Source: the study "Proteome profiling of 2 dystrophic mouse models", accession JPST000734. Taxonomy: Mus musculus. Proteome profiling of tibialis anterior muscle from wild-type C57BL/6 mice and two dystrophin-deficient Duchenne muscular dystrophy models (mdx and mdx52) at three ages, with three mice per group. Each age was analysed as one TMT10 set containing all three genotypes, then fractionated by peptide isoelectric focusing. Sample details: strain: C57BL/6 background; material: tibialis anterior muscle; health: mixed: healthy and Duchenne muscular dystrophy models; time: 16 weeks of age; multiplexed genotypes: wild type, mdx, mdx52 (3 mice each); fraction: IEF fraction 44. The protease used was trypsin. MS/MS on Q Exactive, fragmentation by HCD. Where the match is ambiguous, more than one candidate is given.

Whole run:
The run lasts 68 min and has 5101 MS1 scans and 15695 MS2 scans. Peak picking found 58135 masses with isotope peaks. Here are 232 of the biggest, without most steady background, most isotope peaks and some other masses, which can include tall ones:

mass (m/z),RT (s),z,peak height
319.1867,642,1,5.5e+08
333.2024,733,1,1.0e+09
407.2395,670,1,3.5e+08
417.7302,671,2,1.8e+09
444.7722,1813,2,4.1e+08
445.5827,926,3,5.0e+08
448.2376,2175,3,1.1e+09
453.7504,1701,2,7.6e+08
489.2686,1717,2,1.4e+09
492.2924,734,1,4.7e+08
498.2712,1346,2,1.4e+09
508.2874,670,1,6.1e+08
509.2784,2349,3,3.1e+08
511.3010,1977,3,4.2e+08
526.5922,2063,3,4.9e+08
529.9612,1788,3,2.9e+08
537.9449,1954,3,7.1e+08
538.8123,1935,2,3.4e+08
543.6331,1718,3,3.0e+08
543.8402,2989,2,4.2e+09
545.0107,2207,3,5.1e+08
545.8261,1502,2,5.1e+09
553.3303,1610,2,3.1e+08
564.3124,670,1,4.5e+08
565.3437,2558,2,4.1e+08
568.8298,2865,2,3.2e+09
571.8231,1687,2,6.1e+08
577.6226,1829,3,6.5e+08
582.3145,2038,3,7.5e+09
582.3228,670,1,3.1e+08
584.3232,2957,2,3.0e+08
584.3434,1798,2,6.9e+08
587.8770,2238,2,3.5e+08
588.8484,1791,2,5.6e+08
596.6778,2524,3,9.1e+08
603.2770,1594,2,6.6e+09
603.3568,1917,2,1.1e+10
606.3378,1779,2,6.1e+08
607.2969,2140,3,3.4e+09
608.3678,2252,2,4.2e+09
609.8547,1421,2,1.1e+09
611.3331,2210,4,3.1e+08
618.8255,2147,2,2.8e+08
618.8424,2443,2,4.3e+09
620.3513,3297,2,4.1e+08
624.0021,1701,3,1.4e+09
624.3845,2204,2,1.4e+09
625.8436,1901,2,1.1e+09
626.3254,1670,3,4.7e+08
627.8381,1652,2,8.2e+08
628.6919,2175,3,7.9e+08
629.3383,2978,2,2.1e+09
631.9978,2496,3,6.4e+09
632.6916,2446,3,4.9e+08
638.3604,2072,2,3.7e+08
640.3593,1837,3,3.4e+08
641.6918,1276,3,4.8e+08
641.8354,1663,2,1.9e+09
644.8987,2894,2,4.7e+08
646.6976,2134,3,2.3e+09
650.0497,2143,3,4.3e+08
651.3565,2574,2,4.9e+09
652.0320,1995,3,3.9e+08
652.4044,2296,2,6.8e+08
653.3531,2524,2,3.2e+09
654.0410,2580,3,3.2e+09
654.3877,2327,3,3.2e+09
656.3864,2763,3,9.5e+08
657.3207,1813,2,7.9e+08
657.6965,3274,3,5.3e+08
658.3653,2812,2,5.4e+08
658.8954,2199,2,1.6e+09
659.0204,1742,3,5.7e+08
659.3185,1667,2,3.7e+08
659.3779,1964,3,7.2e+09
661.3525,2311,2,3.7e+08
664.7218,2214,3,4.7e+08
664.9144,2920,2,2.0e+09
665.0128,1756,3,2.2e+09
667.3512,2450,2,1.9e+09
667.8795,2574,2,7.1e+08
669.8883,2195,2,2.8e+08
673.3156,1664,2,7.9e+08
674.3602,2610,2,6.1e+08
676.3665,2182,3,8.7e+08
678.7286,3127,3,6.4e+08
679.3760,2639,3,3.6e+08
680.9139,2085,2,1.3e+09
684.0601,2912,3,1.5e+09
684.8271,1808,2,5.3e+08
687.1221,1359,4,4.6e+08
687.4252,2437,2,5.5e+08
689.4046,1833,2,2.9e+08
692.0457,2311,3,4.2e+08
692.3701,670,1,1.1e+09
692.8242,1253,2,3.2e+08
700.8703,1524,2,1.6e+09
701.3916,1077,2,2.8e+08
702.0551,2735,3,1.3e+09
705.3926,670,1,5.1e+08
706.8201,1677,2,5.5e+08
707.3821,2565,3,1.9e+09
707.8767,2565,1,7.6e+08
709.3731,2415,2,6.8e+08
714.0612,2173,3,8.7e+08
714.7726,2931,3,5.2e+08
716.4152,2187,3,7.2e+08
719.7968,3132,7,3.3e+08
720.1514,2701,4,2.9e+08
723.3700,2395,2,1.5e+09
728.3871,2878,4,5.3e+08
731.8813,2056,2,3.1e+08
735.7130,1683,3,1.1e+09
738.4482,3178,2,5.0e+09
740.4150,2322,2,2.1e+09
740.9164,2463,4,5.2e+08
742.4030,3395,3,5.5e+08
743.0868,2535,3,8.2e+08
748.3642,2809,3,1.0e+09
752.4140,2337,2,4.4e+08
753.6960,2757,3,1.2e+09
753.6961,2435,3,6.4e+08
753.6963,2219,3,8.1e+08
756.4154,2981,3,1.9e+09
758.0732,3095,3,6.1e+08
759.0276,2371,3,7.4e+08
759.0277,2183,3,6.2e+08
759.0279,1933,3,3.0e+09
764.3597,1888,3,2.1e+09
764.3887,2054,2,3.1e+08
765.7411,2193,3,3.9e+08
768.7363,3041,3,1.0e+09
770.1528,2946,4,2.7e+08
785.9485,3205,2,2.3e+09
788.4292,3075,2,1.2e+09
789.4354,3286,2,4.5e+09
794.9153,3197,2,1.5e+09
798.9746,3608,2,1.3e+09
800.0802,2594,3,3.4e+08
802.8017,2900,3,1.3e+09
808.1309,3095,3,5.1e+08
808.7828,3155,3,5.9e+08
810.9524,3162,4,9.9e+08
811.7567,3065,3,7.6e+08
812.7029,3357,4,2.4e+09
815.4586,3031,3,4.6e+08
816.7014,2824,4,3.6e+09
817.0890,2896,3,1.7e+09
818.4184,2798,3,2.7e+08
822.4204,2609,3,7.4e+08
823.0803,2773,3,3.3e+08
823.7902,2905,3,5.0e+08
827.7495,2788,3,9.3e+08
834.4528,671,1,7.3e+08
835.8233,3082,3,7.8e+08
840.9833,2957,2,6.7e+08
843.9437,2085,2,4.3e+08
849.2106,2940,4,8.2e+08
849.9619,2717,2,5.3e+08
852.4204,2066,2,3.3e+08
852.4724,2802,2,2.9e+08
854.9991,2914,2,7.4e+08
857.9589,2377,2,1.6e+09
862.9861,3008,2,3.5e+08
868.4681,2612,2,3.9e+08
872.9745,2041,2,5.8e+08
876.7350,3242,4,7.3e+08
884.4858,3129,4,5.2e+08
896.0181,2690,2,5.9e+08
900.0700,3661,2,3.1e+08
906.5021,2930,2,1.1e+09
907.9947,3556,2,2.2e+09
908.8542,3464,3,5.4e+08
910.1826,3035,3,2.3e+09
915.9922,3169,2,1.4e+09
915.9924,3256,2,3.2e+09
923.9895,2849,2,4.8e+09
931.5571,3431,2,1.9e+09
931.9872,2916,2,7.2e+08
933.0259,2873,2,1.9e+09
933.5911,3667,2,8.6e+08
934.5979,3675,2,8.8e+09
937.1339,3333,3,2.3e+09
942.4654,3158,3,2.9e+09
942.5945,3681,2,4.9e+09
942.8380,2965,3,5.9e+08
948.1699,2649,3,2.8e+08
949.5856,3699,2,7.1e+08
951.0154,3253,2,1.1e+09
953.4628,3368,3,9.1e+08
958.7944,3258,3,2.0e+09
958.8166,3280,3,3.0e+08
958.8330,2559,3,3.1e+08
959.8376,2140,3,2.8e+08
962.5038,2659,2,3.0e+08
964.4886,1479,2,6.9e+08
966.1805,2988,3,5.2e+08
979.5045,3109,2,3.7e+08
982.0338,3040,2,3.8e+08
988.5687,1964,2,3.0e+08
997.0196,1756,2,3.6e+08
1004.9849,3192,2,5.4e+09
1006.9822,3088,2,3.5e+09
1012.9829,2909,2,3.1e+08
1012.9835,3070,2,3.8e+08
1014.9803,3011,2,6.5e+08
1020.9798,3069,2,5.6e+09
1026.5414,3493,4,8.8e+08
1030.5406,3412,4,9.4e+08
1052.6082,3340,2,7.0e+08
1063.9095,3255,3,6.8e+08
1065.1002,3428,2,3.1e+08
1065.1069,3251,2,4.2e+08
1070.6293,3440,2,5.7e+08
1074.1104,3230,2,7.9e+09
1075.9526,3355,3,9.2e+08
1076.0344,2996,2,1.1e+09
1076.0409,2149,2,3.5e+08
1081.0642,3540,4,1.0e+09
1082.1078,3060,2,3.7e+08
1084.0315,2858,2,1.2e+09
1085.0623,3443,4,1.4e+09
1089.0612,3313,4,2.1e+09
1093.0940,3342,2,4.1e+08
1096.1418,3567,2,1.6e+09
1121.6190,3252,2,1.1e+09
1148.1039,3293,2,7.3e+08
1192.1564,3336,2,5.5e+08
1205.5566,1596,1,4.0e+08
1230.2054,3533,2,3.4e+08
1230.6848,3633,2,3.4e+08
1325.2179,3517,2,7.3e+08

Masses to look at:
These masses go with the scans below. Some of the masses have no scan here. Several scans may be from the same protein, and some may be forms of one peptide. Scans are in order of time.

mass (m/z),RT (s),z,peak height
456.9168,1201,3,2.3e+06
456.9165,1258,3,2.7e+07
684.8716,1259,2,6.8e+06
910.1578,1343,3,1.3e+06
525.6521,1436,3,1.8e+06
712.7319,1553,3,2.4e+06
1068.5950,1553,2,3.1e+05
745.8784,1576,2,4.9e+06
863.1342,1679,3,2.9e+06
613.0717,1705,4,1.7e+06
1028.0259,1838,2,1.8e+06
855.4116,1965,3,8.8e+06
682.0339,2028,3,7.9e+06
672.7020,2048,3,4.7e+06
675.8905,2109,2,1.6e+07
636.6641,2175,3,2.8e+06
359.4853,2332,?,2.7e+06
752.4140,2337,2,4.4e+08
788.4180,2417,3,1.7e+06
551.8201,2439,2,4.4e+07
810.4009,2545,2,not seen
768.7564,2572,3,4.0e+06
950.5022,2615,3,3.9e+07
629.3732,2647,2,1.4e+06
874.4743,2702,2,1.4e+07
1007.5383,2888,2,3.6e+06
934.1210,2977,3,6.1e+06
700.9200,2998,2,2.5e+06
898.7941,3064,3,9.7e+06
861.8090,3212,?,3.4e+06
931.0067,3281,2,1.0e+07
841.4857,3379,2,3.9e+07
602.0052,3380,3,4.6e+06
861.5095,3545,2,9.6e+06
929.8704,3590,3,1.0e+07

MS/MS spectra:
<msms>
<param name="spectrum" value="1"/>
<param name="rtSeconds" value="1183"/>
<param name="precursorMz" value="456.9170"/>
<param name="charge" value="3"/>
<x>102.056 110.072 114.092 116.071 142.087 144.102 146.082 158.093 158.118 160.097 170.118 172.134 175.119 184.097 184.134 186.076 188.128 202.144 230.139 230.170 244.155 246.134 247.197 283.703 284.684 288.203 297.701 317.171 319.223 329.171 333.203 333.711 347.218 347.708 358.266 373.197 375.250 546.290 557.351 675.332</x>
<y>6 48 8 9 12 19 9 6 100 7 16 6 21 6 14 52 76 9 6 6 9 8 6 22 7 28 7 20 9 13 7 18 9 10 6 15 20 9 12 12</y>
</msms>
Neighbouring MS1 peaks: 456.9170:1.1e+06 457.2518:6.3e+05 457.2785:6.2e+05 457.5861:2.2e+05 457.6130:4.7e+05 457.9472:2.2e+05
Peak assignments: 175.119 -> y1 +R, 288.203 -> y2 +I, 546.290 -> y4 +EE, 675.332 -> y5 +E, 557.351 -> b2 +(+229.16)-K(+100.02)V, 347.708 -> b3^2 +H, 158.093 -> y1-NH3, 102.056 -> immonium E, 110.072 -> immonium H, 230.170 -> cleaved tag
ID: (+229.16)-K(+100.02)VHEEEIR (50%)

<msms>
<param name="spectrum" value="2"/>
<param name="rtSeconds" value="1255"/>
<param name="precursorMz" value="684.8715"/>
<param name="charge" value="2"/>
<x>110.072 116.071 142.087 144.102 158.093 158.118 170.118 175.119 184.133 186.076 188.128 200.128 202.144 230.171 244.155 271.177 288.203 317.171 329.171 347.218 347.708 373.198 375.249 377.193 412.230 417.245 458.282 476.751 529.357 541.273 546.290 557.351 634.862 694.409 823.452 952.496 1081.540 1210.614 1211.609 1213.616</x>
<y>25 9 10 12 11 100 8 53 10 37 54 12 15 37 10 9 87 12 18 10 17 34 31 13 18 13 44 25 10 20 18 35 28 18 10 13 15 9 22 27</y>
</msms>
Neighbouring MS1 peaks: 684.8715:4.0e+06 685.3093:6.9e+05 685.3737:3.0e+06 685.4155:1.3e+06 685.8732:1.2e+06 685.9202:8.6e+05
Peak assignments: 175.119 -> y1 +R, 288.203 -> y2 +I, 417.245 -> y3 +E, 546.290 -> y4 +E, 458.282 -> b1 +(+229.16)-K(+100.02), 557.351 -> b2 +V, 694.409 -> b3 +H, 823.452 -> b4 +E, 412.230 -> b4^2, 952.496 -> b5 +E, 476.751 -> b5^2, 1081.540 -> b6 +E, 541.273 -> b6^2, 158.093 -> y1-NH3, 271.177 -> y2-NH3, 529.357 -> a2, 110.072 -> immonium H, 230.171 -> cleaved tag
ID: (+229.16)-K(+100.02)VHEEEIR (90%)

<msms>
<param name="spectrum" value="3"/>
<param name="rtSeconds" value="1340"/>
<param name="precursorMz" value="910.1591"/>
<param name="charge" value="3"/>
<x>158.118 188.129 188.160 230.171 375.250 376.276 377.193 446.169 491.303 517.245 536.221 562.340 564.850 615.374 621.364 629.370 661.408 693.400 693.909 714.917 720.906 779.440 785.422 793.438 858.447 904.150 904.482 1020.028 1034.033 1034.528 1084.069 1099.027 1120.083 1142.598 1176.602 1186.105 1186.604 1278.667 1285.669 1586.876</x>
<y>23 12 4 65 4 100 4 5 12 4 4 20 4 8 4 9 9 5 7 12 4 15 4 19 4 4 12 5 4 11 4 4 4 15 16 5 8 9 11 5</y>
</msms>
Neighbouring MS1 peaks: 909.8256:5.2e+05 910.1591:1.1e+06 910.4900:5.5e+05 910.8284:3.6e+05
Peak assignments: no ion series assigned
ID: unidentified

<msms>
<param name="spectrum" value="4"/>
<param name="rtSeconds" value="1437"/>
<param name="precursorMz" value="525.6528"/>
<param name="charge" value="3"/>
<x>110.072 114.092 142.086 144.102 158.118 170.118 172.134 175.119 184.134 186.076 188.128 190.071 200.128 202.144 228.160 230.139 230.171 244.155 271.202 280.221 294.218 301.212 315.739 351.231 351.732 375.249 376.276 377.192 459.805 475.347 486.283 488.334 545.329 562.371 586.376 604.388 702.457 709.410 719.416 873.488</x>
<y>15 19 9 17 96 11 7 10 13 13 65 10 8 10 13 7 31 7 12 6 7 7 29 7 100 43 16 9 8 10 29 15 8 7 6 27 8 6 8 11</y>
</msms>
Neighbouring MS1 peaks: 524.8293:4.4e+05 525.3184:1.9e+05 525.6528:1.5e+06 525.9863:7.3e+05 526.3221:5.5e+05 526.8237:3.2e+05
Peak assignments: 376.276 -> y1 +K(+229.16), 475.347 -> y2 +V, 604.388 -> y3 +E, 719.416 -> y4 +N(+0.98), 873.488 -> y6 +PG, 294.218 -> b1^2 +(+229.16)-K(+229.16), 702.457 -> b2 +D, 351.732 -> b2^2, 486.283 -> b5^2 +PGN(+0.98), 586.376 -> y3-H2O, 230.171 -> cleaved tag
ID: (+229.16)-K(+229.16)DPGN(+0.98)EVK(+229.16) (99%)

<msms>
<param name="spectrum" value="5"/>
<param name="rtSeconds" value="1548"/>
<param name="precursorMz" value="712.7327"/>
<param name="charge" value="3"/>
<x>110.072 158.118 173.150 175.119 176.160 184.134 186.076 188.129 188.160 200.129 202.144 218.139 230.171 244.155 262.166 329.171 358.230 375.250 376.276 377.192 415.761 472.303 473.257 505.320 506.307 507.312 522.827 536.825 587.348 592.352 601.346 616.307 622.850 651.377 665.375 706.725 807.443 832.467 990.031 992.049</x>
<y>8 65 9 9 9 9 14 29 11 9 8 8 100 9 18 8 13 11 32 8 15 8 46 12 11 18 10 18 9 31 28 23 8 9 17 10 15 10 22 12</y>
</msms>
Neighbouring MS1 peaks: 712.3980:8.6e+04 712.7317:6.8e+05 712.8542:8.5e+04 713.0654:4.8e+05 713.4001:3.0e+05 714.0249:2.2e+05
Peak assignments: 376.276 -> y1 +K(+229.16), 505.320 -> y2 +E, 592.352 -> y3 +S, 807.443 -> y5 +SQ, 832.467 -> y10^2, 358.230 -> b1 +(+229.16)-Q, 473.257 -> b2 +D, 415.761 -> b3^2 +K(+229.16), 472.303 -> b4^2 +I, 536.825 -> b5^2 +E, 601.346 -> b6^2 +E, 665.375 -> b7^2 +Q, 244.155 -> y2-H2O^2, 706.725 -> precursor-H2O^3, 230.171 -> cleaved tag
ID: (+229.16)-QDK(+229.16)IEEQSQSEK(+229.16) (99%)

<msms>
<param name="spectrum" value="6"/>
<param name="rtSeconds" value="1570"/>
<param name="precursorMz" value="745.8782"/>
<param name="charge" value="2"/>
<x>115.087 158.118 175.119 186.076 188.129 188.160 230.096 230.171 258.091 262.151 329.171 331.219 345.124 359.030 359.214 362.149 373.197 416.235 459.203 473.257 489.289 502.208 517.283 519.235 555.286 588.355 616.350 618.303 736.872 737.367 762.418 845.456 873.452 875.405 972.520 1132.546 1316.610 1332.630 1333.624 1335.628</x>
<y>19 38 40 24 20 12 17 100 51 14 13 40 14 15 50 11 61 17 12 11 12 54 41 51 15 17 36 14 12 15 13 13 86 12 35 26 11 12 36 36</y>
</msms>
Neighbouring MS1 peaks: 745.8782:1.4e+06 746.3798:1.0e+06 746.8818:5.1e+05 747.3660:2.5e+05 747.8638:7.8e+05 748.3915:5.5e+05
Peak assignments: 175.119 -> y1 +R, 262.151 -> y2 +S, 519.235 -> y4 +PC(+57.02), 618.303 -> y5 +V, 875.405 -> y7 +EQ, 1132.546 -> y10 +GTV, 359.214 -> b1 +(+229.16)-E, 416.235 -> b2 +G, 517.283 -> b3 +T, 616.350 -> b4 +V, 873.452 -> b6 +EQ, 972.520 -> b7 +V, 502.208 -> y4-NH3, 331.219 -> a1, 489.289 -> a3, 588.355 -> a4, 845.456 -> a6, 736.872 -> precursor-H2O^2, 737.367 -> precursor-NH3^2, 230.096 -> PC(+57.02)-CO internal, 258.091 -> PC(+57.02) internal, 345.124 -> PC(+57.02)S internal, 230.171 -> cleaved tag
ID: (+229.16)-EGTVEQVPC(+57.02)SR (99%)

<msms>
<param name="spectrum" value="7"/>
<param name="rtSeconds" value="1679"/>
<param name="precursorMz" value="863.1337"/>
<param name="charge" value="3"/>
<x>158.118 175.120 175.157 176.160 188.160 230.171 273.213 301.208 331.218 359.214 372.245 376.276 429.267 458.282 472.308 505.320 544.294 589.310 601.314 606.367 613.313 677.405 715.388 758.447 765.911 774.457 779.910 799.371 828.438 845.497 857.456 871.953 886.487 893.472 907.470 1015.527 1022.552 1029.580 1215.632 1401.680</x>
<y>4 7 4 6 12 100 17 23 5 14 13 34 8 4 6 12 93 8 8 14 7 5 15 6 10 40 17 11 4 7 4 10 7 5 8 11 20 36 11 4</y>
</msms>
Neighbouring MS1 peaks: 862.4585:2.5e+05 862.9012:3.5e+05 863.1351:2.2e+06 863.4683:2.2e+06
Peak assignments: 376.276 -> y1 +K(+229.16), 505.320 -> y2 +E, 606.367 -> y3 +T, 677.405 -> y4 +A, 774.457 -> y5 +P, 845.497 -> y6 +A, 1029.580 -> y8 +PS, 758.447 -> y10^2 +K(+229.16)E, 1022.552 -> y16^2, 301.208 -> b1 +(+229.16)-A, 372.245 -> b2 +A, 429.267 -> b3 +G, 544.294 -> b4 +D, 601.314 -> b5 +G, 715.388 -> b11^2, 779.910 -> b12^2 +E, 828.438 -> b13^2 +P, 871.953 -> b14^2 +S, 907.470 -> b15^2 +A, 273.213 -> a1, 857.456 -> precursor-NH3^3, 230.171 -> cleaved tag
ID: (+229.16)-AAGDGPSASEK(+229.16)EPSAPATEK(+229.16) (99%)

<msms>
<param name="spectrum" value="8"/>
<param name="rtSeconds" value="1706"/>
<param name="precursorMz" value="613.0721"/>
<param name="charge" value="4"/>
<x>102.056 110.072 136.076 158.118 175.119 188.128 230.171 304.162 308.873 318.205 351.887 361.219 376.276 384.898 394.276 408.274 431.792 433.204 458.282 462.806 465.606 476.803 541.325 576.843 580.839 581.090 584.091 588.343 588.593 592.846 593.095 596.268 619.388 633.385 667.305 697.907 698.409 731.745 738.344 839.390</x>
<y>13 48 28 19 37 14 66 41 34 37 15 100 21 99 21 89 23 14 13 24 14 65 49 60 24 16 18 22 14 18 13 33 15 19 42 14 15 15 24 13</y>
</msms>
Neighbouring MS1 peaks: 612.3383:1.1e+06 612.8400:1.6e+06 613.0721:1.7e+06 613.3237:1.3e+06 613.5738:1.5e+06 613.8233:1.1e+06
Peak assignments: 175.119 -> y1 +R, 304.162 -> y2 +E, 433.204 -> y3 +E, 596.268 -> y4 +Y, 667.305 -> y5 +A, 738.344 -> y6 +A, 839.390 -> y7 +T, 458.282 -> b1 +(+229.16)-K(+100.02), 408.274 -> b2^2 +K(+229.16), 476.803 -> b3^2 +H, 318.205 -> b3^3, 541.325 -> b4^2 +E, 361.219 -> b4^3, 576.843 -> b5^2 +A, 384.898 -> b5^3, 633.385 -> b6^2 +I, 697.907 -> b7^2 +E, 465.606 -> b7^3, 102.056 -> immonium E, 110.072 -> immonium H, 136.076 -> immonium Y, 230.171 -> cleaved tag, 698.409 -> b7^2 iso1
ID: (+229.16)-K(+100.02)K(+229.16)HEAIETDTAAYEER (90%)

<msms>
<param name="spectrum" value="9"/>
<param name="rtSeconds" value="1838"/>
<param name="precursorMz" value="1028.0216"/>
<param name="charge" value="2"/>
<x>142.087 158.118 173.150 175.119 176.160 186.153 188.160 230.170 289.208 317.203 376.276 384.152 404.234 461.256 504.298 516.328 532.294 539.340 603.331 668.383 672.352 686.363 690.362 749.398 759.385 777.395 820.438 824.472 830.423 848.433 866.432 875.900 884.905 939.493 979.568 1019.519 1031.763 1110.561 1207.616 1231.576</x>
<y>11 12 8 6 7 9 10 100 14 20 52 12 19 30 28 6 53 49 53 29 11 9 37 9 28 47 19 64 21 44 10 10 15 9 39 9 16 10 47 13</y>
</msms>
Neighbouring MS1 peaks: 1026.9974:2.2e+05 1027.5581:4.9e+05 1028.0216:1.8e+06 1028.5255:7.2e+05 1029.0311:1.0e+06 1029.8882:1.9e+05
Peak assignments: 376.276 -> y1 +K(+229.16), 539.340 -> y2 +Y, 668.383 -> y3 +E, 824.472 -> y5 +GV, 939.493 -> y6 +D, 1110.561 -> y9 +GGG, 1207.616 -> y10 +P, 317.203 -> b1 +(+229.16)-S, 404.234 -> b2 +S, 461.256 -> b3 +G, 532.294 -> b4 +A, 603.331 -> b5 +A, 690.362 -> b6 +S, 777.395 -> b7 +S, 848.433 -> b8 +A, 1231.576 -> b13, 672.352 -> b6-H2O, 759.385 -> b7-H2O, 830.423 -> b8-H2O, 289.208 -> a1, 504.298 -> a4, 749.398 -> a7, 820.438 -> a8, 1019.519 -> precursor-NH3^2, 384.152 -> PGGGD internal, 230.170 -> cleaved tag
ID: (+229.16)-SSGAASSAPGGGDGVEYK(+229.16) (99%)

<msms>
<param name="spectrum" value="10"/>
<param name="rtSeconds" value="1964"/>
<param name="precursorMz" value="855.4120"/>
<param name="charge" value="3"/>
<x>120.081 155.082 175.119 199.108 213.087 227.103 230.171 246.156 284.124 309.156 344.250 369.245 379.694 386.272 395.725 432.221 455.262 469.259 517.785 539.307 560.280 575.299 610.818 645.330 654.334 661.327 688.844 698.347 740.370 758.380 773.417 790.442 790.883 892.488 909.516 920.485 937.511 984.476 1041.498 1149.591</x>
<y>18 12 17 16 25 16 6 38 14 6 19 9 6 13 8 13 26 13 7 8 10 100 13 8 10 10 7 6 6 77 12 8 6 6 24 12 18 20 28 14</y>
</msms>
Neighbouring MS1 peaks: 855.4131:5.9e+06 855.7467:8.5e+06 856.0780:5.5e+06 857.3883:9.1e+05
Peak assignments: 175.119 -> y1 +R, 246.156 -> y2 +A, 432.221 -> y4 +GE, 560.280 -> y5 +Q, 661.327 -> y6 +T, 758.380 -> y7 +P, 379.694 -> y7^2, 984.476 -> y9 +PE, 1041.498 -> y10 +G, 386.272 -> b1 +(+229.16)-R, 790.442 -> b5, 395.725 -> b5^2, 937.511 -> b6 +F, 469.259 -> b6^2, 517.785 -> b7^2 +P, 1149.591 -> b8 +D, 575.299 -> b8^2, 610.818 -> b9^2 +A, 654.334 -> b10^2 +S, 790.883 -> b13^2 +SEG, 740.370 -> y7-H2O, 773.417 -> b5-NH3, 920.485 -> b6-NH3, 645.330 -> b10-H2O^2, 688.844 -> b11-H2O^2, 909.516 -> a6, 155.082 -> GP internal, 199.108 -> PT internal, 213.087 -> PD internal, 227.103 -> PE internal, 284.124 -> PDA internal, 120.081 -> immonium F, 230.171 -> cleaved tag
ID: (+229.16)-RPYSGFPDASSEGPEPTQGEAR (99%)

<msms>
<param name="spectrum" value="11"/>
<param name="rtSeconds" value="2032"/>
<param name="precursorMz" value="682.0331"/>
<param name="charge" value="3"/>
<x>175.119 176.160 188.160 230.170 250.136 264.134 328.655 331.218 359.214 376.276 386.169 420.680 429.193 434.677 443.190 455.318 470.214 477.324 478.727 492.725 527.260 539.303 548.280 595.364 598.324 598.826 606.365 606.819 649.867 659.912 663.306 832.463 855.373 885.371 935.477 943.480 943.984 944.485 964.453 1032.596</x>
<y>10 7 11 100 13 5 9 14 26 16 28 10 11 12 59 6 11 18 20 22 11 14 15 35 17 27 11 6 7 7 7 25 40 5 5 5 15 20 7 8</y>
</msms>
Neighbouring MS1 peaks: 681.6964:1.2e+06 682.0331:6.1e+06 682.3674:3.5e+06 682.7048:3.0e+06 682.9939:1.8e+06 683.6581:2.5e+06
Peak assignments: 376.276 -> y1 +K(+229.16), 477.324 -> y2 +T, 606.365 -> y3 +E, 832.463 -> y5 +PE, 595.364 -> y6^2 +K(+229.16), 359.214 -> b1 +(+229.16)-E, 855.373 -> b4 +YW(+31.99)D, 606.819 -> b5^2 +K(+229.16), 331.218 -> a1, 230.170 -> cleaved tag
ID: (+229.16)-EYW(+31.99)DK(+229.16)PEETK(+229.16) (85%)

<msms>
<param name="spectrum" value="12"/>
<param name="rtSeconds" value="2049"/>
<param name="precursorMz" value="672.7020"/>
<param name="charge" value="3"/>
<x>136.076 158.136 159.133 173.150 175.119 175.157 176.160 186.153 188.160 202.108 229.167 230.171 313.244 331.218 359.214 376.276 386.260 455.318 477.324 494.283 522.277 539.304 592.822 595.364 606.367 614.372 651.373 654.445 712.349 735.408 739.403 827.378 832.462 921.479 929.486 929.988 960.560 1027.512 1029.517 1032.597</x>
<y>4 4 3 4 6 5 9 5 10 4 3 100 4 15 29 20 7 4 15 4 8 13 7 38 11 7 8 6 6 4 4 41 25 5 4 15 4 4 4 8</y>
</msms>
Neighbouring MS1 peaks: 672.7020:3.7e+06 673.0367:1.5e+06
Compared with scan 11, this peptide measures about 27.99 Da lighter. The peaks in common include that scan's b1, y1, y2, y3, y5 and y6^2. Shifted by that mass, divided by the ion's charge: that scan's b4 to 827.378, b5^2 to 592.822.
Peak assignments: 376.276 -> y1 +K(+229.16), 477.324 -> y2 +T, 606.367 -> y3 +E, 735.408 -> y4 +E, 832.462 -> y5 +P, 595.364 -> y6^2 +K(+229.16), 359.214 -> b1 +(+229.16)-E, 522.277 -> b2 +Y, 712.349 -> b3 +W(+3.99), 827.378 -> b4 +D, 592.822 -> b5^2 +K(+229.16), 739.403 -> y8-NH3^2, 331.218 -> a1, 494.283 -> a2, 455.318 -> K(+229.16)P internal, 136.076 -> immonium Y, 230.171 -> cleaved tag
ID: (+229.16)-EYW(+3.99)DK(+229.16)PEETK(+229.16) (90%)

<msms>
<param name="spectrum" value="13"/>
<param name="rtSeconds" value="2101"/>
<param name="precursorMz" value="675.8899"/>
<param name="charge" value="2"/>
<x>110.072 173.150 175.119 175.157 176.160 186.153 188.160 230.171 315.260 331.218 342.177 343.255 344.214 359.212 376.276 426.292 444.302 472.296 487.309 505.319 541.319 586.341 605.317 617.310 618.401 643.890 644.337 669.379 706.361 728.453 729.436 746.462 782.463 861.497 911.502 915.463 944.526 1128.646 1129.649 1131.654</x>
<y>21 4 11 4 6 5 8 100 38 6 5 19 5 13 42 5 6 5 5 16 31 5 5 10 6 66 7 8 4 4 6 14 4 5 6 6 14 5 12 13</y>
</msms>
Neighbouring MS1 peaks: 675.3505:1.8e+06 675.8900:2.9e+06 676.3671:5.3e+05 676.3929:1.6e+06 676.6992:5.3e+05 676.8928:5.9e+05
Peak assignments: 376.276 -> y1 +K(+229.16), 505.319 -> y2 +E, 618.401 -> y3 +I, 746.462 -> y4 +Q, 861.497 -> y5 +D, 343.255 -> b1 +(+229.16)-I, 605.317 -> b3 +M(+15.99)D, 487.309 -> y2-H2O, 728.453 -> y4-H2O, 729.436 -> y4-NH3, 944.526 -> y6-CH4SO, 426.292 -> b2-CH4SO, 541.319 -> b3-CH4SO, 669.379 -> b4-CH4SO, 782.463 -> b5-CH4SO, 911.502 -> b6-CH4SO, 315.260 -> a1, 643.890 -> precursor-CH4SO^2, 230.171 -> cleaved tag
ID: (+229.16)-IM(+15.99)DQIEK(+229.16) (99%)

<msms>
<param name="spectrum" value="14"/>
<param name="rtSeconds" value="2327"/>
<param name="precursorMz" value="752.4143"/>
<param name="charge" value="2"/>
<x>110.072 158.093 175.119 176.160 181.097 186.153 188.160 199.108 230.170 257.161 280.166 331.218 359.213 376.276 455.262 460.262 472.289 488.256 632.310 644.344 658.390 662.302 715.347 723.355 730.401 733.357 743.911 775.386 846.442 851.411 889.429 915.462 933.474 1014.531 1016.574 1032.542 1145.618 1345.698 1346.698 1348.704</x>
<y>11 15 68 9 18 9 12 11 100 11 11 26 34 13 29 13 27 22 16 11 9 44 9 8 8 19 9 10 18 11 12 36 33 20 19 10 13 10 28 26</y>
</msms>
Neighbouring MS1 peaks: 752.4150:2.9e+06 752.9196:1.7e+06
Peak assignments: 175.119 -> y1 +R, 472.289 -> y4 +PTV, 658.390 -> y6 +SV, 1016.574 -> y10, 1145.618 -> y11 +E, 359.213 -> b1 +(+229.16)-E, 488.256 -> b2 +E, 632.310 -> b4 +GS, 733.357 -> b5 +T, 846.442 -> b6 +L, 933.474 -> b7 +S, 1032.542 -> b8 +V, 158.093 -> y1-NH3, 257.161 -> y2-NH3, 455.262 -> y4-NH3, 715.347 -> b5-H2O, 915.462 -> b7-H2O, 1014.531 -> b8-H2O, 331.218 -> a1, 460.262 -> a2, 181.097 -> PT-H2O internal, 199.108 -> PT internal, 230.170 -> cleaved tag
ID: (+229.16)-EEGSTLSVPTVR (99%)

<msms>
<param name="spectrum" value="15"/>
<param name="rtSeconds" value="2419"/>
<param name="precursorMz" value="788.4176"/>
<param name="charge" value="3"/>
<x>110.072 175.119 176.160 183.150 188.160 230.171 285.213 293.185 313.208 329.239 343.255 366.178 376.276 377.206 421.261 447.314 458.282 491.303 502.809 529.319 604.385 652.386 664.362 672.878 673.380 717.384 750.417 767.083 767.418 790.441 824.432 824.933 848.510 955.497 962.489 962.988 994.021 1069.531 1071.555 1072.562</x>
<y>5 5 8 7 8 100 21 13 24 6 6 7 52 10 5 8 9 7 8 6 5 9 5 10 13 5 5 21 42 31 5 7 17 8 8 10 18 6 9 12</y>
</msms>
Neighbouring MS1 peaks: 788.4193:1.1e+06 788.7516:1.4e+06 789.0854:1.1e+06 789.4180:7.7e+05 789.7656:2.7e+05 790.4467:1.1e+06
Peak assignments: 376.276 -> y1 +K(+229.16), 491.303 -> y2 +D, 604.385 -> y3 +L, 848.510 -> y5 +PF, 502.809 -> y6^2 +R, 672.878 -> y9^2 +NPE, 824.432 -> y12^2 +SSE, 994.021 -> y15^2 +PIE, 377.206 -> b1 +(+229.16)-M(+15.99), 664.362 -> y9-NH3^2, 652.386 -> b4-CH4SO, 955.497 -> b7-CH4SO, 1069.531 -> b8-CH4SO, 767.083 -> precursor-CH4SO^3, 230.171 -> cleaved tag, 673.380 -> y9^2 iso1, 767.418 -> precursor-CH4SO^3 iso1, 824.933 -> y12^2 iso1
ID: (+229.16)-M(+15.99)PIESSENPERPFLDK(+229.16) (99%)

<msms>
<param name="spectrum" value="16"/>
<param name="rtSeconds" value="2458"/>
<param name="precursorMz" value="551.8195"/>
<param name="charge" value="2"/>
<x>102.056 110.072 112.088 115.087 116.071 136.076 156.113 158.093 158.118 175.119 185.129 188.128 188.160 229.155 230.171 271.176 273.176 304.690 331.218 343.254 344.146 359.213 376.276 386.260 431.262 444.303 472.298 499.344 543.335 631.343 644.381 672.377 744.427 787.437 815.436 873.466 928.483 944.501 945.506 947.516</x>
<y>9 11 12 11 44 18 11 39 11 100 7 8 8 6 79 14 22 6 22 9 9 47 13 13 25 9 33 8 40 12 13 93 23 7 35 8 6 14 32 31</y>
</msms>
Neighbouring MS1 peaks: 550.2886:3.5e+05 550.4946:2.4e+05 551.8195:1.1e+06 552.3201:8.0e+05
Peak assignments: 175.119 -> y1 +R, 431.262 -> y3 +E(+14.02)L, 631.343 -> y5 +AE, 744.427 -> y6 +L, 359.213 -> b1 +(+229.16)-E, 472.298 -> b2 +L, 543.335 -> b3 +A, 672.377 -> b4 +E, 815.436 -> b5 +E(+14.02), 158.093 -> y1-NH3, 271.176 -> y2-NH3, 331.218 -> a1, 444.303 -> a2, 644.381 -> a4, 787.437 -> a5, 185.129 -> LA internal, 344.146 -> AEE(+14.02) internal, 102.056 -> immonium E, 112.088 -> immonium R-NH3, 230.171 -> cleaved tag
ID: (+229.16)-ELAEE(+14.02)LR (90%)

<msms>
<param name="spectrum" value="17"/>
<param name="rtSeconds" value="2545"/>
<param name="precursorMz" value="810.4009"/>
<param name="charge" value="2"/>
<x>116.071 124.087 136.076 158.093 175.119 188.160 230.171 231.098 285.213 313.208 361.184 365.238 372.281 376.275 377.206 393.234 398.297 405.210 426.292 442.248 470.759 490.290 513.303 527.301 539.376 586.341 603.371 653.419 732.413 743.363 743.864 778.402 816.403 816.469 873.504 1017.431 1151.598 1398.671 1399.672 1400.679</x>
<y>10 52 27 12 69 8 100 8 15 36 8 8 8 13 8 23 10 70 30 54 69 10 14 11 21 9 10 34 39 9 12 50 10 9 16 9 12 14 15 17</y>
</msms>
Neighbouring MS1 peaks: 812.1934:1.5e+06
Peak assignments: 175.119 -> y1 +R, 405.210 -> y3 +TE, 1017.431 -> y8, 377.206 -> b1 +(+229.16)-M(+15.99), 490.290 -> b2 +L, 603.371 -> b3 +L, 158.093 -> y1-NH3, 426.292 -> b2-CH4SO, 539.376 -> b3-CH4SO, 653.419 -> b4-CH4SO, 873.504 -> b6-CH4SO, 1151.598 -> b8-CH4SO, 778.402 -> precursor-CH4SO^2, 136.076 -> immonium Y, 230.171 -> cleaved tag
ID: (+229.16)-M(+15.99)LLNYGYDTER (99%)

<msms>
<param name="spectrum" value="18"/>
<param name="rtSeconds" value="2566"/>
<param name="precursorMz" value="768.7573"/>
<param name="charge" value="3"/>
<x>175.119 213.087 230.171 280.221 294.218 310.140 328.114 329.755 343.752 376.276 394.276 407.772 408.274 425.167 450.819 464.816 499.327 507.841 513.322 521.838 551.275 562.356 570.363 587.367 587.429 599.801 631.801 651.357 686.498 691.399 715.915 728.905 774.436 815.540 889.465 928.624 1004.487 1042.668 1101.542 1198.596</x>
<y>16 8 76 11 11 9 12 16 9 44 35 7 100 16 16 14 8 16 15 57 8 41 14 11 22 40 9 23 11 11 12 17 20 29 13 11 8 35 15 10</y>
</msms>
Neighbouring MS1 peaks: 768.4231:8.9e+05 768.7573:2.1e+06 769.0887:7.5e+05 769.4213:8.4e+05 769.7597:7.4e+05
Peak assignments: 376.276 -> y1 +K(+229.16), 562.356 -> y2 +W, 691.399 -> y3 +E, 631.801 -> y8^2, 587.429 -> b1 +(+229.16)-K(+229.16), 294.218 -> b1^2, 686.498 -> b2 +V, 343.752 -> b2^2, 815.540 -> b3 +E, 408.274 -> b3^2, 928.624 -> b4 +I, 464.816 -> b4^2, 1042.668 -> b5 +N, 521.838 -> b5^2, 570.363 -> b6^2 +P, 774.436 -> y4-CH4SO, 889.465 -> y5-CH4SO, 1004.487 -> y6-CH4SO, 1101.542 -> y7-CH4SO, 1198.596 -> y8-CH4SO, 599.801 -> y8-CH4SO^2, 513.322 -> b5-NH3^2, 213.087 -> PD internal, 310.140 -> PPD internal, 328.114 -> PDD internal, 425.167 -> PPDD internal, 230.171 -> cleaved tag
ID: (+229.16)-K(+229.16)VEINPPDDM(+15.99)EWK(+229.16) (99%)

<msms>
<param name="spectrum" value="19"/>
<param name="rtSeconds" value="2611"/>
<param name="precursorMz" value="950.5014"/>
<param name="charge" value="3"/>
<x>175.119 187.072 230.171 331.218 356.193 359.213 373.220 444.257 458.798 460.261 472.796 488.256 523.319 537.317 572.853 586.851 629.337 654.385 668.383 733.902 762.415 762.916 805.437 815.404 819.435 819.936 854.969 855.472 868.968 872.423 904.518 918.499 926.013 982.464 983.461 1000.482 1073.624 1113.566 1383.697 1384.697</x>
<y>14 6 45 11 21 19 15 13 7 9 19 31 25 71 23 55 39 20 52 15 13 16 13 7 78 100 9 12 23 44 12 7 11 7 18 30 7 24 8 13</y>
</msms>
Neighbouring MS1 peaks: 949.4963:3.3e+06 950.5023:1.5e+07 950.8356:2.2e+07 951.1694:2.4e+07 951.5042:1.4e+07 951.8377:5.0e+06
Peak assignments: 175.119 -> y1 +R, 373.220 -> y3 +PT, 444.257 -> y4 +A, 629.337 -> y6 +GQ, 815.404 -> y8 +GE, 872.423 -> y9 +G, 1000.482 -> y10 +Q, 1113.566 -> y11 +I, 1383.697 -> y14 +GNV, 359.213 -> b1 +(+229.16)-E, 488.256 -> b2 +E, 472.796 -> b4^2 +VK(+229.16), 1073.624 -> b5 +E, 537.317 -> b5^2, 586.851 -> b6^2 +V, 668.383 -> b7^2 +Y, 733.902 -> b8^2 +M, 762.415 -> b9^2 +G, 819.435 -> b10^2 +N, 868.968 -> b11^2 +V, 356.193 -> y3-NH3, 982.464 -> y10-H2O, 983.461 -> y10-NH3, 331.218 -> a1, 460.261 -> a2, 187.072 -> GE internal, 230.171 -> cleaved tag, 762.916 -> b9^2 iso1, 819.936 -> b10^2 iso1, 1384.697 -> y14 iso1
ID: (+229.16)-EEVK(+229.16)EVYMGNVIQGGEGQAPTR (99%)

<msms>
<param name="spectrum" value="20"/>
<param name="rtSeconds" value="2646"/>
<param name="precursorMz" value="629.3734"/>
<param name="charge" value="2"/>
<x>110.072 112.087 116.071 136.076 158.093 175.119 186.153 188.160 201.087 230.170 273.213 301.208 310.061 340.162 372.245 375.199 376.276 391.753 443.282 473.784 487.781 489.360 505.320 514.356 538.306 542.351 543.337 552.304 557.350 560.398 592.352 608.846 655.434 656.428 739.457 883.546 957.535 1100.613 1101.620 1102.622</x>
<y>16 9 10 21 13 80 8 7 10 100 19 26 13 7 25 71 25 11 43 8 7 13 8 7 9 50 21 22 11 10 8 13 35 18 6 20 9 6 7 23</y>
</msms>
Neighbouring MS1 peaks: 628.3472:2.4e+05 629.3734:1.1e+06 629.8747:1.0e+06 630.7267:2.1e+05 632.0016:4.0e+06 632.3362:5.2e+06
Peak assignments: 175.119 -> y1 +R, 375.199 -> y3 +AE, 957.535 -> y9, 301.208 -> b1 +(+229.16)-A, 372.245 -> b2 +A, 443.282 -> b3 +A, 542.351 -> b4 +V, 655.434 -> b5 +L, 883.546 -> b7 +LD, 158.093 -> y1-NH3, 273.213 -> a1, 514.356 -> a4, 201.087 -> AE internal, 112.087 -> immonium R-NH3, 230.170 -> cleaved tag
ID: (+229.16)-AAAVLLDAER (99%)

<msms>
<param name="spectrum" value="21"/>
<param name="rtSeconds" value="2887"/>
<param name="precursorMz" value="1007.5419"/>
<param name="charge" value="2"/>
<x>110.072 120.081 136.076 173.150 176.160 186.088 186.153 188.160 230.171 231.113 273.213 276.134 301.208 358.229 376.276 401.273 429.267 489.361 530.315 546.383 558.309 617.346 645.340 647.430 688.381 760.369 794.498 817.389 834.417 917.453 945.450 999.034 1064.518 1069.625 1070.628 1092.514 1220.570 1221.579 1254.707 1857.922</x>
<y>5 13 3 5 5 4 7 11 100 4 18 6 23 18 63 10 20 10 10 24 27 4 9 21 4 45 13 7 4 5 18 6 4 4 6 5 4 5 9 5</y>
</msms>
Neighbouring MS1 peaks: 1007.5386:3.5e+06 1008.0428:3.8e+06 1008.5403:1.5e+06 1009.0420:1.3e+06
Peak assignments: 376.276 -> y1 +K(+229.16), 489.361 -> y2 +I, 546.383 -> y3 +G, 647.430 -> y4 +T, 794.498 -> y5 +F, 1069.625 -> y7 +FQ, 1254.707 -> y9 +GQ, 301.208 -> b1 +(+229.16)-A, 358.229 -> b2 +G, 429.267 -> b3 +A, 558.309 -> b4 +E, 645.340 -> b5 +S, 760.369 -> b6 +D, 817.389 -> b7 +G, 945.450 -> b8 +Q, 1092.514 -> b9 +F, 1220.570 -> b10 +Q, 273.213 -> a1, 401.273 -> a3, 530.315 -> a4, 617.346 -> a5, 917.453 -> a8, 1064.518 -> a9, 186.088 -> GQ internal, 276.134 -> QF internal, 120.081 -> immonium F, 230.171 -> cleaved tag, 1221.579 -> b10 iso1
ID: (+229.16)-AGAESDGQFQFTGIK(+229.16) (99%)

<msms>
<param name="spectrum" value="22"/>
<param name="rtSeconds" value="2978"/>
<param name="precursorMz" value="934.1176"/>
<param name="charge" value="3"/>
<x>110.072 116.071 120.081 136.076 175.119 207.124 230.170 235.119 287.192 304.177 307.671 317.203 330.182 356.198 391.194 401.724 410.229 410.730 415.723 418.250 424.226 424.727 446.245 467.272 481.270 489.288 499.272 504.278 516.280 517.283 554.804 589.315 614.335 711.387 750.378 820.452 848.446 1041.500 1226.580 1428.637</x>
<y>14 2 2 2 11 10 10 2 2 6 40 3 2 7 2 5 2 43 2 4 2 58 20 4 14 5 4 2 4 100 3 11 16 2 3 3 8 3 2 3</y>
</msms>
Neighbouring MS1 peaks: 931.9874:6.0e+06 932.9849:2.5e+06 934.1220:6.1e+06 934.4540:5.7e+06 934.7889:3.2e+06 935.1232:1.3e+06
Peak assignments: 175.119 -> y1 +R, 391.194 -> y3 +TD, 504.278 -> y4 +L, 317.203 -> b1 +(+229.16)-S, 446.245 -> b2 +E, 517.283 -> b3 +A, 614.335 -> b4 +P, 711.387 -> b5 +P, 848.446 -> b6 +H, 424.727 -> b6^2, 481.270 -> b7^2 +I, 554.804 -> b8^2 +F, 750.378 -> y6-CH4SO, 1041.500 -> y8-CH4SO, 1226.580 -> y10-CH4SO, 1428.637 -> y12-CH4SO, 499.272 -> b3-H2O, 415.723 -> b6-H2O^2, 589.315 -> b9-H2O^2, 418.250 -> a2, 489.288 -> a3, 820.452 -> a6, 207.124 -> PH-CO internal, 235.119 -> PH internal, 110.072 -> immonium H, 120.081 -> immonium F, 136.076 -> immonium Y, 230.170 -> cleaved tag
ID: (+229.16)-SEAPPHIFSISDNAYQYM(+15.99)LTDR (99%)

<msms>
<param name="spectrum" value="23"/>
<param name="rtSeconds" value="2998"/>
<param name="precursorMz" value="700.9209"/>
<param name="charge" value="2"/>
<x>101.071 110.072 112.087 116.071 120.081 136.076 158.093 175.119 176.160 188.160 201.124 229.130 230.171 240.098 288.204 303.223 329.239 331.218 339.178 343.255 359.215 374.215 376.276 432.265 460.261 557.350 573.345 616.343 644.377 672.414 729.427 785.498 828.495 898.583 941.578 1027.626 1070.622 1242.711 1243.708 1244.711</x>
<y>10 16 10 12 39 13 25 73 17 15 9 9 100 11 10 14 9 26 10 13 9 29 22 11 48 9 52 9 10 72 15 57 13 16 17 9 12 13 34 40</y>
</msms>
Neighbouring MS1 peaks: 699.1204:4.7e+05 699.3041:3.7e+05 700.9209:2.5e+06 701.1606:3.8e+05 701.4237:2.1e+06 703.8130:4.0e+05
Peak assignments: 175.119 -> y1 +R, 374.215 -> y3 +QA, 616.343 -> y5 +LE, 729.427 -> y6 +L, 828.495 -> y7 +V, 941.578 -> y8 +L, 1070.622 -> y9 +E, 331.218 -> b1 +(+229.16)-T, 460.261 -> b2 +E, 573.345 -> b3 +L, 672.414 -> b4 +V, 785.498 -> b5 +L, 898.583 -> b6 +L, 1027.626 -> b7 +E, 158.093 -> y1-NH3, 229.130 -> y2-NH3, 303.223 -> a1, 432.265 -> a2, 101.071 -> immonium Q, 112.087 -> immonium R-NH3, 230.171 -> cleaved tag
ID: (+229.16)-TELVLLEQAR (99%)

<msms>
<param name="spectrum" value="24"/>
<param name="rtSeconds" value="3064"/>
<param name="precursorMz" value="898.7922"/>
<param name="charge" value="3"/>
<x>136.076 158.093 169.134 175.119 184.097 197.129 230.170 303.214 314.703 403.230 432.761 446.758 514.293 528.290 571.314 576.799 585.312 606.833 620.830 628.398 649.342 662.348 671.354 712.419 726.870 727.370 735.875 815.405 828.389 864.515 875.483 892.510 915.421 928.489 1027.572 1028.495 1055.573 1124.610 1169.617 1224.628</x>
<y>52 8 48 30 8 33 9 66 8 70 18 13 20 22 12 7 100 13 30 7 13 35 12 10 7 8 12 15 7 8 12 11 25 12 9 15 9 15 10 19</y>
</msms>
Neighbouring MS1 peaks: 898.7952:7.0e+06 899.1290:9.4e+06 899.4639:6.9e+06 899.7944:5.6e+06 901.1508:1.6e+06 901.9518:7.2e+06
Peak assignments: 175.119 -> y1 +R, 403.230 -> y2 +K(+100.02), 828.389 -> y5 +FYD, 915.421 -> y6 +S, 1224.628 -> y9 +PVI, 628.398 -> b3 +(+229.16)-RLE, 314.703 -> b3^2, 892.510 -> b5 +TY, 446.758 -> b5^2, 1055.573 -> b6 +Y, 528.290 -> b6^2, 1169.617 -> b7 +N, 585.312 -> b7^2, 620.830 -> b8^2 +A, 671.354 -> b9^2 +T, 735.875 -> b10^2 +E, 158.093 -> y1-NH3, 712.419 -> b4-NH3, 875.483 -> b5-NH3, 576.799 -> b7-NH3^2, 662.348 -> b9-H2O^2, 726.870 -> b10-H2O^2, 727.370 -> b10-NH3^2, 864.515 -> a5, 1027.572 -> a6, 169.134 -> PV-CO internal, 197.129 -> PV internal, 136.076 -> immonium Y, 230.170 -> cleaved tag
ID: (+229.16)-RLETYYNATEPVISFYDK(+100.02)R (85%)

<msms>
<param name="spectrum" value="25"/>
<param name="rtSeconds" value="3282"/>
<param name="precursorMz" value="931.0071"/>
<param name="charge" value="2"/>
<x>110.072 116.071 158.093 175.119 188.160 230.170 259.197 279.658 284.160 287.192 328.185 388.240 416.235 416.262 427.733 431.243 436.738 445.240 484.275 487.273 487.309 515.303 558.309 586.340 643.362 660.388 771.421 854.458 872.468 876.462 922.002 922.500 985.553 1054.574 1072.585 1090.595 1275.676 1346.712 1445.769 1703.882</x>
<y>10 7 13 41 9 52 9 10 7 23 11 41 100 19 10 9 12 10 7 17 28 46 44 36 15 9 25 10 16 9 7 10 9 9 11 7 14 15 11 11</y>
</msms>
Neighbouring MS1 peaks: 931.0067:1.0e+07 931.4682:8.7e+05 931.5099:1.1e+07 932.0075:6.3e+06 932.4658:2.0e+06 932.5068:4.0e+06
Peak assignments: 175.119 -> y1 +R, 416.262 -> y3 +QL, 876.462 -> y7, 1090.595 -> y9 +TL, 1275.676 -> y11 +GQ, 1346.712 -> y12 +A, 287.192 -> b1 +(+229.16)-G, 416.235 -> b2 +E, 515.303 -> b3 +V, 586.340 -> b4 +A, 643.362 -> b5 +G, 771.421 -> b6 +Q, 872.468 -> b7 +T, 985.553 -> b8 +L, 1072.585 -> b9 +S, 158.093 -> y1-NH3, 854.458 -> b7-H2O, 1054.574 -> b9-H2O, 259.197 -> a1, 388.240 -> a2, 487.309 -> a3, 922.002 -> precursor-H2O^2, 922.500 -> precursor-NH3^2, 230.170 -> cleaved tag
ID: (+229.16)-GEVAGQTLSLMEQLR (99%)

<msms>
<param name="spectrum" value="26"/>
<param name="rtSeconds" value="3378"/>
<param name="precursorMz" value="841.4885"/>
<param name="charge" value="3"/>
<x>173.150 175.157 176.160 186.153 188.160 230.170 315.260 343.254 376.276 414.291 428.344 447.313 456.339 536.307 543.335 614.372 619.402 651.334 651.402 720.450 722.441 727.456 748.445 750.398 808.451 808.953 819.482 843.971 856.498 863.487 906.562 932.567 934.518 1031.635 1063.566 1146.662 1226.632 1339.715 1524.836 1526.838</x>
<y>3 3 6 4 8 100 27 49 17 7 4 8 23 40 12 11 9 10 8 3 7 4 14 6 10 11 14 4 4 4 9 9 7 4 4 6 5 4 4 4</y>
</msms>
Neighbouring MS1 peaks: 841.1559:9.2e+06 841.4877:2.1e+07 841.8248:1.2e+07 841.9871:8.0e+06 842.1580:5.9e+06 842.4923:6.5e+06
Peak assignments: 376.276 -> y1 +K(+229.16), 447.313 -> y2 +A, 651.402 -> y4 +GF, 722.441 -> y5 +A, 906.562 -> y7 +AL, 343.254 -> b1 +(+229.16)-I, 414.291 -> b2 +A, 543.335 -> b3 +E, 614.372 -> b4 +A, 727.456 -> b5 +I, 856.498 -> b6 +E, 808.451 -> b11^2, 843.971 -> b12^2 +A, 315.260 -> a1, 230.170 -> cleaved tag, 808.953 -> b11^2 iso1
ID: (+229.16)-IAEAIETGK(+229.16)EDALAGFAK(+229.16) with an M+1 precursor (99%)

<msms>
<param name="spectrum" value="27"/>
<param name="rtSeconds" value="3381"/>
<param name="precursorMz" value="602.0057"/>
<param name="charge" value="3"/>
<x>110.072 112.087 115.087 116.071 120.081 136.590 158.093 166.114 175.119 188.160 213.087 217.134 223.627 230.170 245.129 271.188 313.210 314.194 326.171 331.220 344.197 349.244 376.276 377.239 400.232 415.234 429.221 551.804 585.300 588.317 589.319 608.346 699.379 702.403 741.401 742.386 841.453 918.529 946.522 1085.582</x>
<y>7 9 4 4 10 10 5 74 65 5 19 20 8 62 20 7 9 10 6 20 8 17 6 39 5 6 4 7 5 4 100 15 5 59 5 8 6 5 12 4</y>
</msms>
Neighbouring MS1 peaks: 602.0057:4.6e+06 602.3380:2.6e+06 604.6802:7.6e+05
Peak assignments: 175.119 -> y1 +R, 331.220 -> y2 +R, 166.114 -> y2^2, 223.627 -> y3^2 +D, 551.804 -> y9^2, 608.346 -> y10^2 +L, 377.239 -> b1 +(+229.16)-F, 589.319 -> b3 +PD, 702.403 -> b4 +L, 946.522 -> b6 +PF, 158.093 -> y1-NH3, 313.210 -> y2-H2O, 314.194 -> y2-NH3, 429.221 -> y3-NH3, 741.401 -> y6-H2O, 742.386 -> y6-NH3, 841.453 -> y7-NH3, 1085.582 -> y9-NH3, 349.244 -> a1, 918.529 -> a6, 213.087 -> PD internal, 217.134 -> PF-CO internal, 245.129 -> PF internal, 326.171 -> PDL internal, 344.197 -> PFV internal, 415.234 -> PFVA internal, 112.087 -> immonium R-NH3, 120.081 -> immonium F, 230.170 -> cleaved tag
ID: (+229.16)-FPDLPFVALEDRR (99%)

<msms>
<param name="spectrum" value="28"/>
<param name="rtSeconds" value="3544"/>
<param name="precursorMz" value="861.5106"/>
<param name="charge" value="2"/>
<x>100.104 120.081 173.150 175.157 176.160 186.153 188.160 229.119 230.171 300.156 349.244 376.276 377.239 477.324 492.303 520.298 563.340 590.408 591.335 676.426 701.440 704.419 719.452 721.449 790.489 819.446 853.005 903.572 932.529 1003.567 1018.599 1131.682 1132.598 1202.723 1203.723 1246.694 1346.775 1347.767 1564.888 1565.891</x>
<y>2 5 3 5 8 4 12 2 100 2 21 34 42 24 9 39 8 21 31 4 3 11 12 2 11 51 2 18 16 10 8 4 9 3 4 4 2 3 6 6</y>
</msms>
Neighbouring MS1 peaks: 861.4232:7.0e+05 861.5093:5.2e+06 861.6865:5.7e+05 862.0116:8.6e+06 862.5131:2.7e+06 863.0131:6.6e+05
Peak assignments: 376.276 -> y1 +K(+229.16), 477.324 -> y2 +T, 590.408 -> y3 +L, 719.452 -> y4 +E, 790.489 -> y5 +A, 903.572 -> y6 +L, 1018.599 -> y7 +D, 1131.682 -> y8 +L, 1202.723 -> y9 +A, 377.239 -> b1 +(+229.16)-F, 520.298 -> b2 +E(+14.02), 591.335 -> b3 +A, 704.419 -> b4 +L, 819.446 -> b5 +D, 932.529 -> b6 +L, 1003.567 -> b7 +A, 701.440 -> y4-H2O, 349.244 -> a1, 492.303 -> a2, 563.340 -> a3, 676.426 -> a4, 229.119 -> LD internal, 300.156 -> ALD internal, 120.081 -> immonium F, 230.171 -> cleaved tag, 1203.723 -> y9 iso1
ID: (+229.16)-FE(+14.02)ALDLAELTK(+229.16) (90%)

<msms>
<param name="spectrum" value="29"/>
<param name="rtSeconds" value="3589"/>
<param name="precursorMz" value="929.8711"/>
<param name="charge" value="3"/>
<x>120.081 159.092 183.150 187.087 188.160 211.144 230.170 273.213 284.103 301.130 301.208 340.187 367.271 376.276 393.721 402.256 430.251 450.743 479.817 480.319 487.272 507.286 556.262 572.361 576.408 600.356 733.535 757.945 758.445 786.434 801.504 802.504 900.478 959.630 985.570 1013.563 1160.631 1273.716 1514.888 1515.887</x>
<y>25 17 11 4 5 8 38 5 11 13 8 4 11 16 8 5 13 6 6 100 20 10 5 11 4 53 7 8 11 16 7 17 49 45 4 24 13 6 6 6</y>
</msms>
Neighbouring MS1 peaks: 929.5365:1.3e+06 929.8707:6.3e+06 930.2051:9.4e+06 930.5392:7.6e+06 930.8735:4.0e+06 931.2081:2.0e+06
Peak assignments: 376.276 -> y1 +K(+229.16), 733.535 -> y2 +K(+229.16), 367.271 -> y2^2, 959.630 -> y4 +PE, 480.319 -> y4^2, 1514.888 -> y9, 757.945 -> y9^2, 301.208 -> b1 +(+229.16)-A, 430.251 -> b2 +E, 487.272 -> b3 +G, 600.356 -> b4 +L, 786.434 -> b5 +W, 900.478 -> b6 +N, 1013.563 -> b7 +L, 1160.631 -> b8 +F, 1273.716 -> b9 +L, 273.213 -> a1, 402.256 -> a2, 572.361 -> a4, 758.445 -> a5, 985.570 -> a7, 183.150 -> LP-CO internal, 211.144 -> LP internal, 301.130 -> WN internal, 340.187 -> PLE internal, 556.262 -> PLETD internal, 120.081 -> immonium F, 159.092 -> immonium W, 230.170 -> cleaved tag, 1515.887 -> y9 iso1
ID: (+229.16)-AEGLWNLFLPLETDPEK(+229.16)K(+229.16) (99%)

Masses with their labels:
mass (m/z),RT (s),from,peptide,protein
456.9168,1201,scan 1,(+229.16)-K(+100.02)VHEEEIR (uncertain),"Des, if the peptide is right"
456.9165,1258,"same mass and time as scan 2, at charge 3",(+229.16)-K(+100.02)VHEEEIR,Des
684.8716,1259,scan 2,(+229.16)-K(+100.02)VHEEEIR,Des
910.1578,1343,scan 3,unknown,-
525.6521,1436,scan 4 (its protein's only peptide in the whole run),(+229.16)-K(+229.16)DPGN(+0.98)EVK(+229.16),Eci2 (rests on one peptide)
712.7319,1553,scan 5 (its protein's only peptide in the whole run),(+229.16)-QDK(+229.16)IEEQSQSEK(+229.16),Cert1 (rests on one peptide)
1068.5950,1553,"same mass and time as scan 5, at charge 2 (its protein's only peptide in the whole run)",(+229.16)-QDK(+229.16)IEEQSQSEK(+229.16),Cert1 (rests on one peptide)
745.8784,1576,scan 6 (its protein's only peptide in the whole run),(+229.16)-EGTVEQVPC(+57.02)SR,Chm (rests on one peptide)
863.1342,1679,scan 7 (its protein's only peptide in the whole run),(+229.16)-AAGDGPSASEK(+229.16)EPSAPATEK(+229.16),Mylk2 (rests on one peptide)
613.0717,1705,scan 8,(+229.16)-K(+100.02)K(+229.16)HEAIETDTAAYEER,Sptb
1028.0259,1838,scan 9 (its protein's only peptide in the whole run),(+229.16)-SSGAASSAPGGGDGVEYK(+229.16),Rbm15 (rests on one peptide)
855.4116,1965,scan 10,(+229.16)-RPYSGFPDASSEGPEPTQGEAR,Cavin1
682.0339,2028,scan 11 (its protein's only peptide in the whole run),(+229.16)-EYW(+31.99)DK(+229.16)PEETK(+229.16),Acsf3 (rests on one peptide)
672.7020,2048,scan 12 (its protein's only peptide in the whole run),(+229.16)-EYW(+3.99)DK(+229.16)PEETK(+229.16),Acsf3 (rests on one peptide)
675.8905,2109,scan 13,(+229.16)-IM(+15.99)DQIEK(+229.16),Rabgef1
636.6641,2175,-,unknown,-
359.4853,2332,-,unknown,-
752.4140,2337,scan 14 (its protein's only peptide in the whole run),(+229.16)-EEGSTLSVPTVR,Elac2 (rests on one peptide)
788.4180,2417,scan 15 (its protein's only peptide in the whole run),(+229.16)-M(+15.99)PIESSENPERPFLDK(+229.16),Ccnt1 (rests on one peptide)
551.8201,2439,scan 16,(+229.16)-ELAEE(+14.02)LR,Klhl41
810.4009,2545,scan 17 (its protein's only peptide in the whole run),(+229.16)-M(+15.99)LLNYGYDTER,Asb14 (rests on one peptide)
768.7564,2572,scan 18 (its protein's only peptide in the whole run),(+229.16)-K(+229.16)VEINPPDDM(+15.99)EWK(+229.16),Sugt1 (rests on one peptide)
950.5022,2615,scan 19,(+229.16)-EEVK(+229.16)EVYMGNVIQGGEGQAPTR,Acat1
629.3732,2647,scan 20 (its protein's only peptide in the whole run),(+229.16)-AAAVLLDAER,Cilp2 (rests on one peptide)
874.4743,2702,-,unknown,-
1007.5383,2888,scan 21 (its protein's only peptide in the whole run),(+229.16)-AGAESDGQFQFTGIK(+229.16),Atp5mk (rests on one peptide)
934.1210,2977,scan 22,(+229.16)-SEAPPHIFSISDNAYQYM(+15.99)LTDR,Myh6 (or a close relative)
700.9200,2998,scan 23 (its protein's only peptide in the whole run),(+229.16)-TELVLLEQAR,Ahnak2 (rests on one peptide)
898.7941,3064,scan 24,(+229.16)-RLETYYNATEPVISFYDK(+100.02)R,Ak1
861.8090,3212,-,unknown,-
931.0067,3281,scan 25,(+229.16)-GEVAGQTLSLMEQLR,Qars1
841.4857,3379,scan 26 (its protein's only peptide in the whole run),(+229.16)-IAEAIETGK(+229.16)EDALAGFAK(+229.16) with an M+1 precursor,Asb14 (rests on one peptide)
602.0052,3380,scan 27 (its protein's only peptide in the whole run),(+229.16)-FPDLPFVALEDRR,Nt5m (rests on one peptide)
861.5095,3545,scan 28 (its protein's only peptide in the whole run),(+229.16)-FE(+14.02)ALDLAELTK(+229.16),Fundc2 (rests on one peptide)
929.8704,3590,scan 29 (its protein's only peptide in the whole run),(+229.16)-AEGLWNLFLPLETDPEK(+229.16)K(+229.16),Acad12 (rests on one peptide)

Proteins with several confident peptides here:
- Scans 17 and 26: 2 peptides of Ankyrin repeat and SOCS box protein 14 (Asb14, Q8C6Y6). These scans cover residues 53-70 and 439-449 of its 587 residues.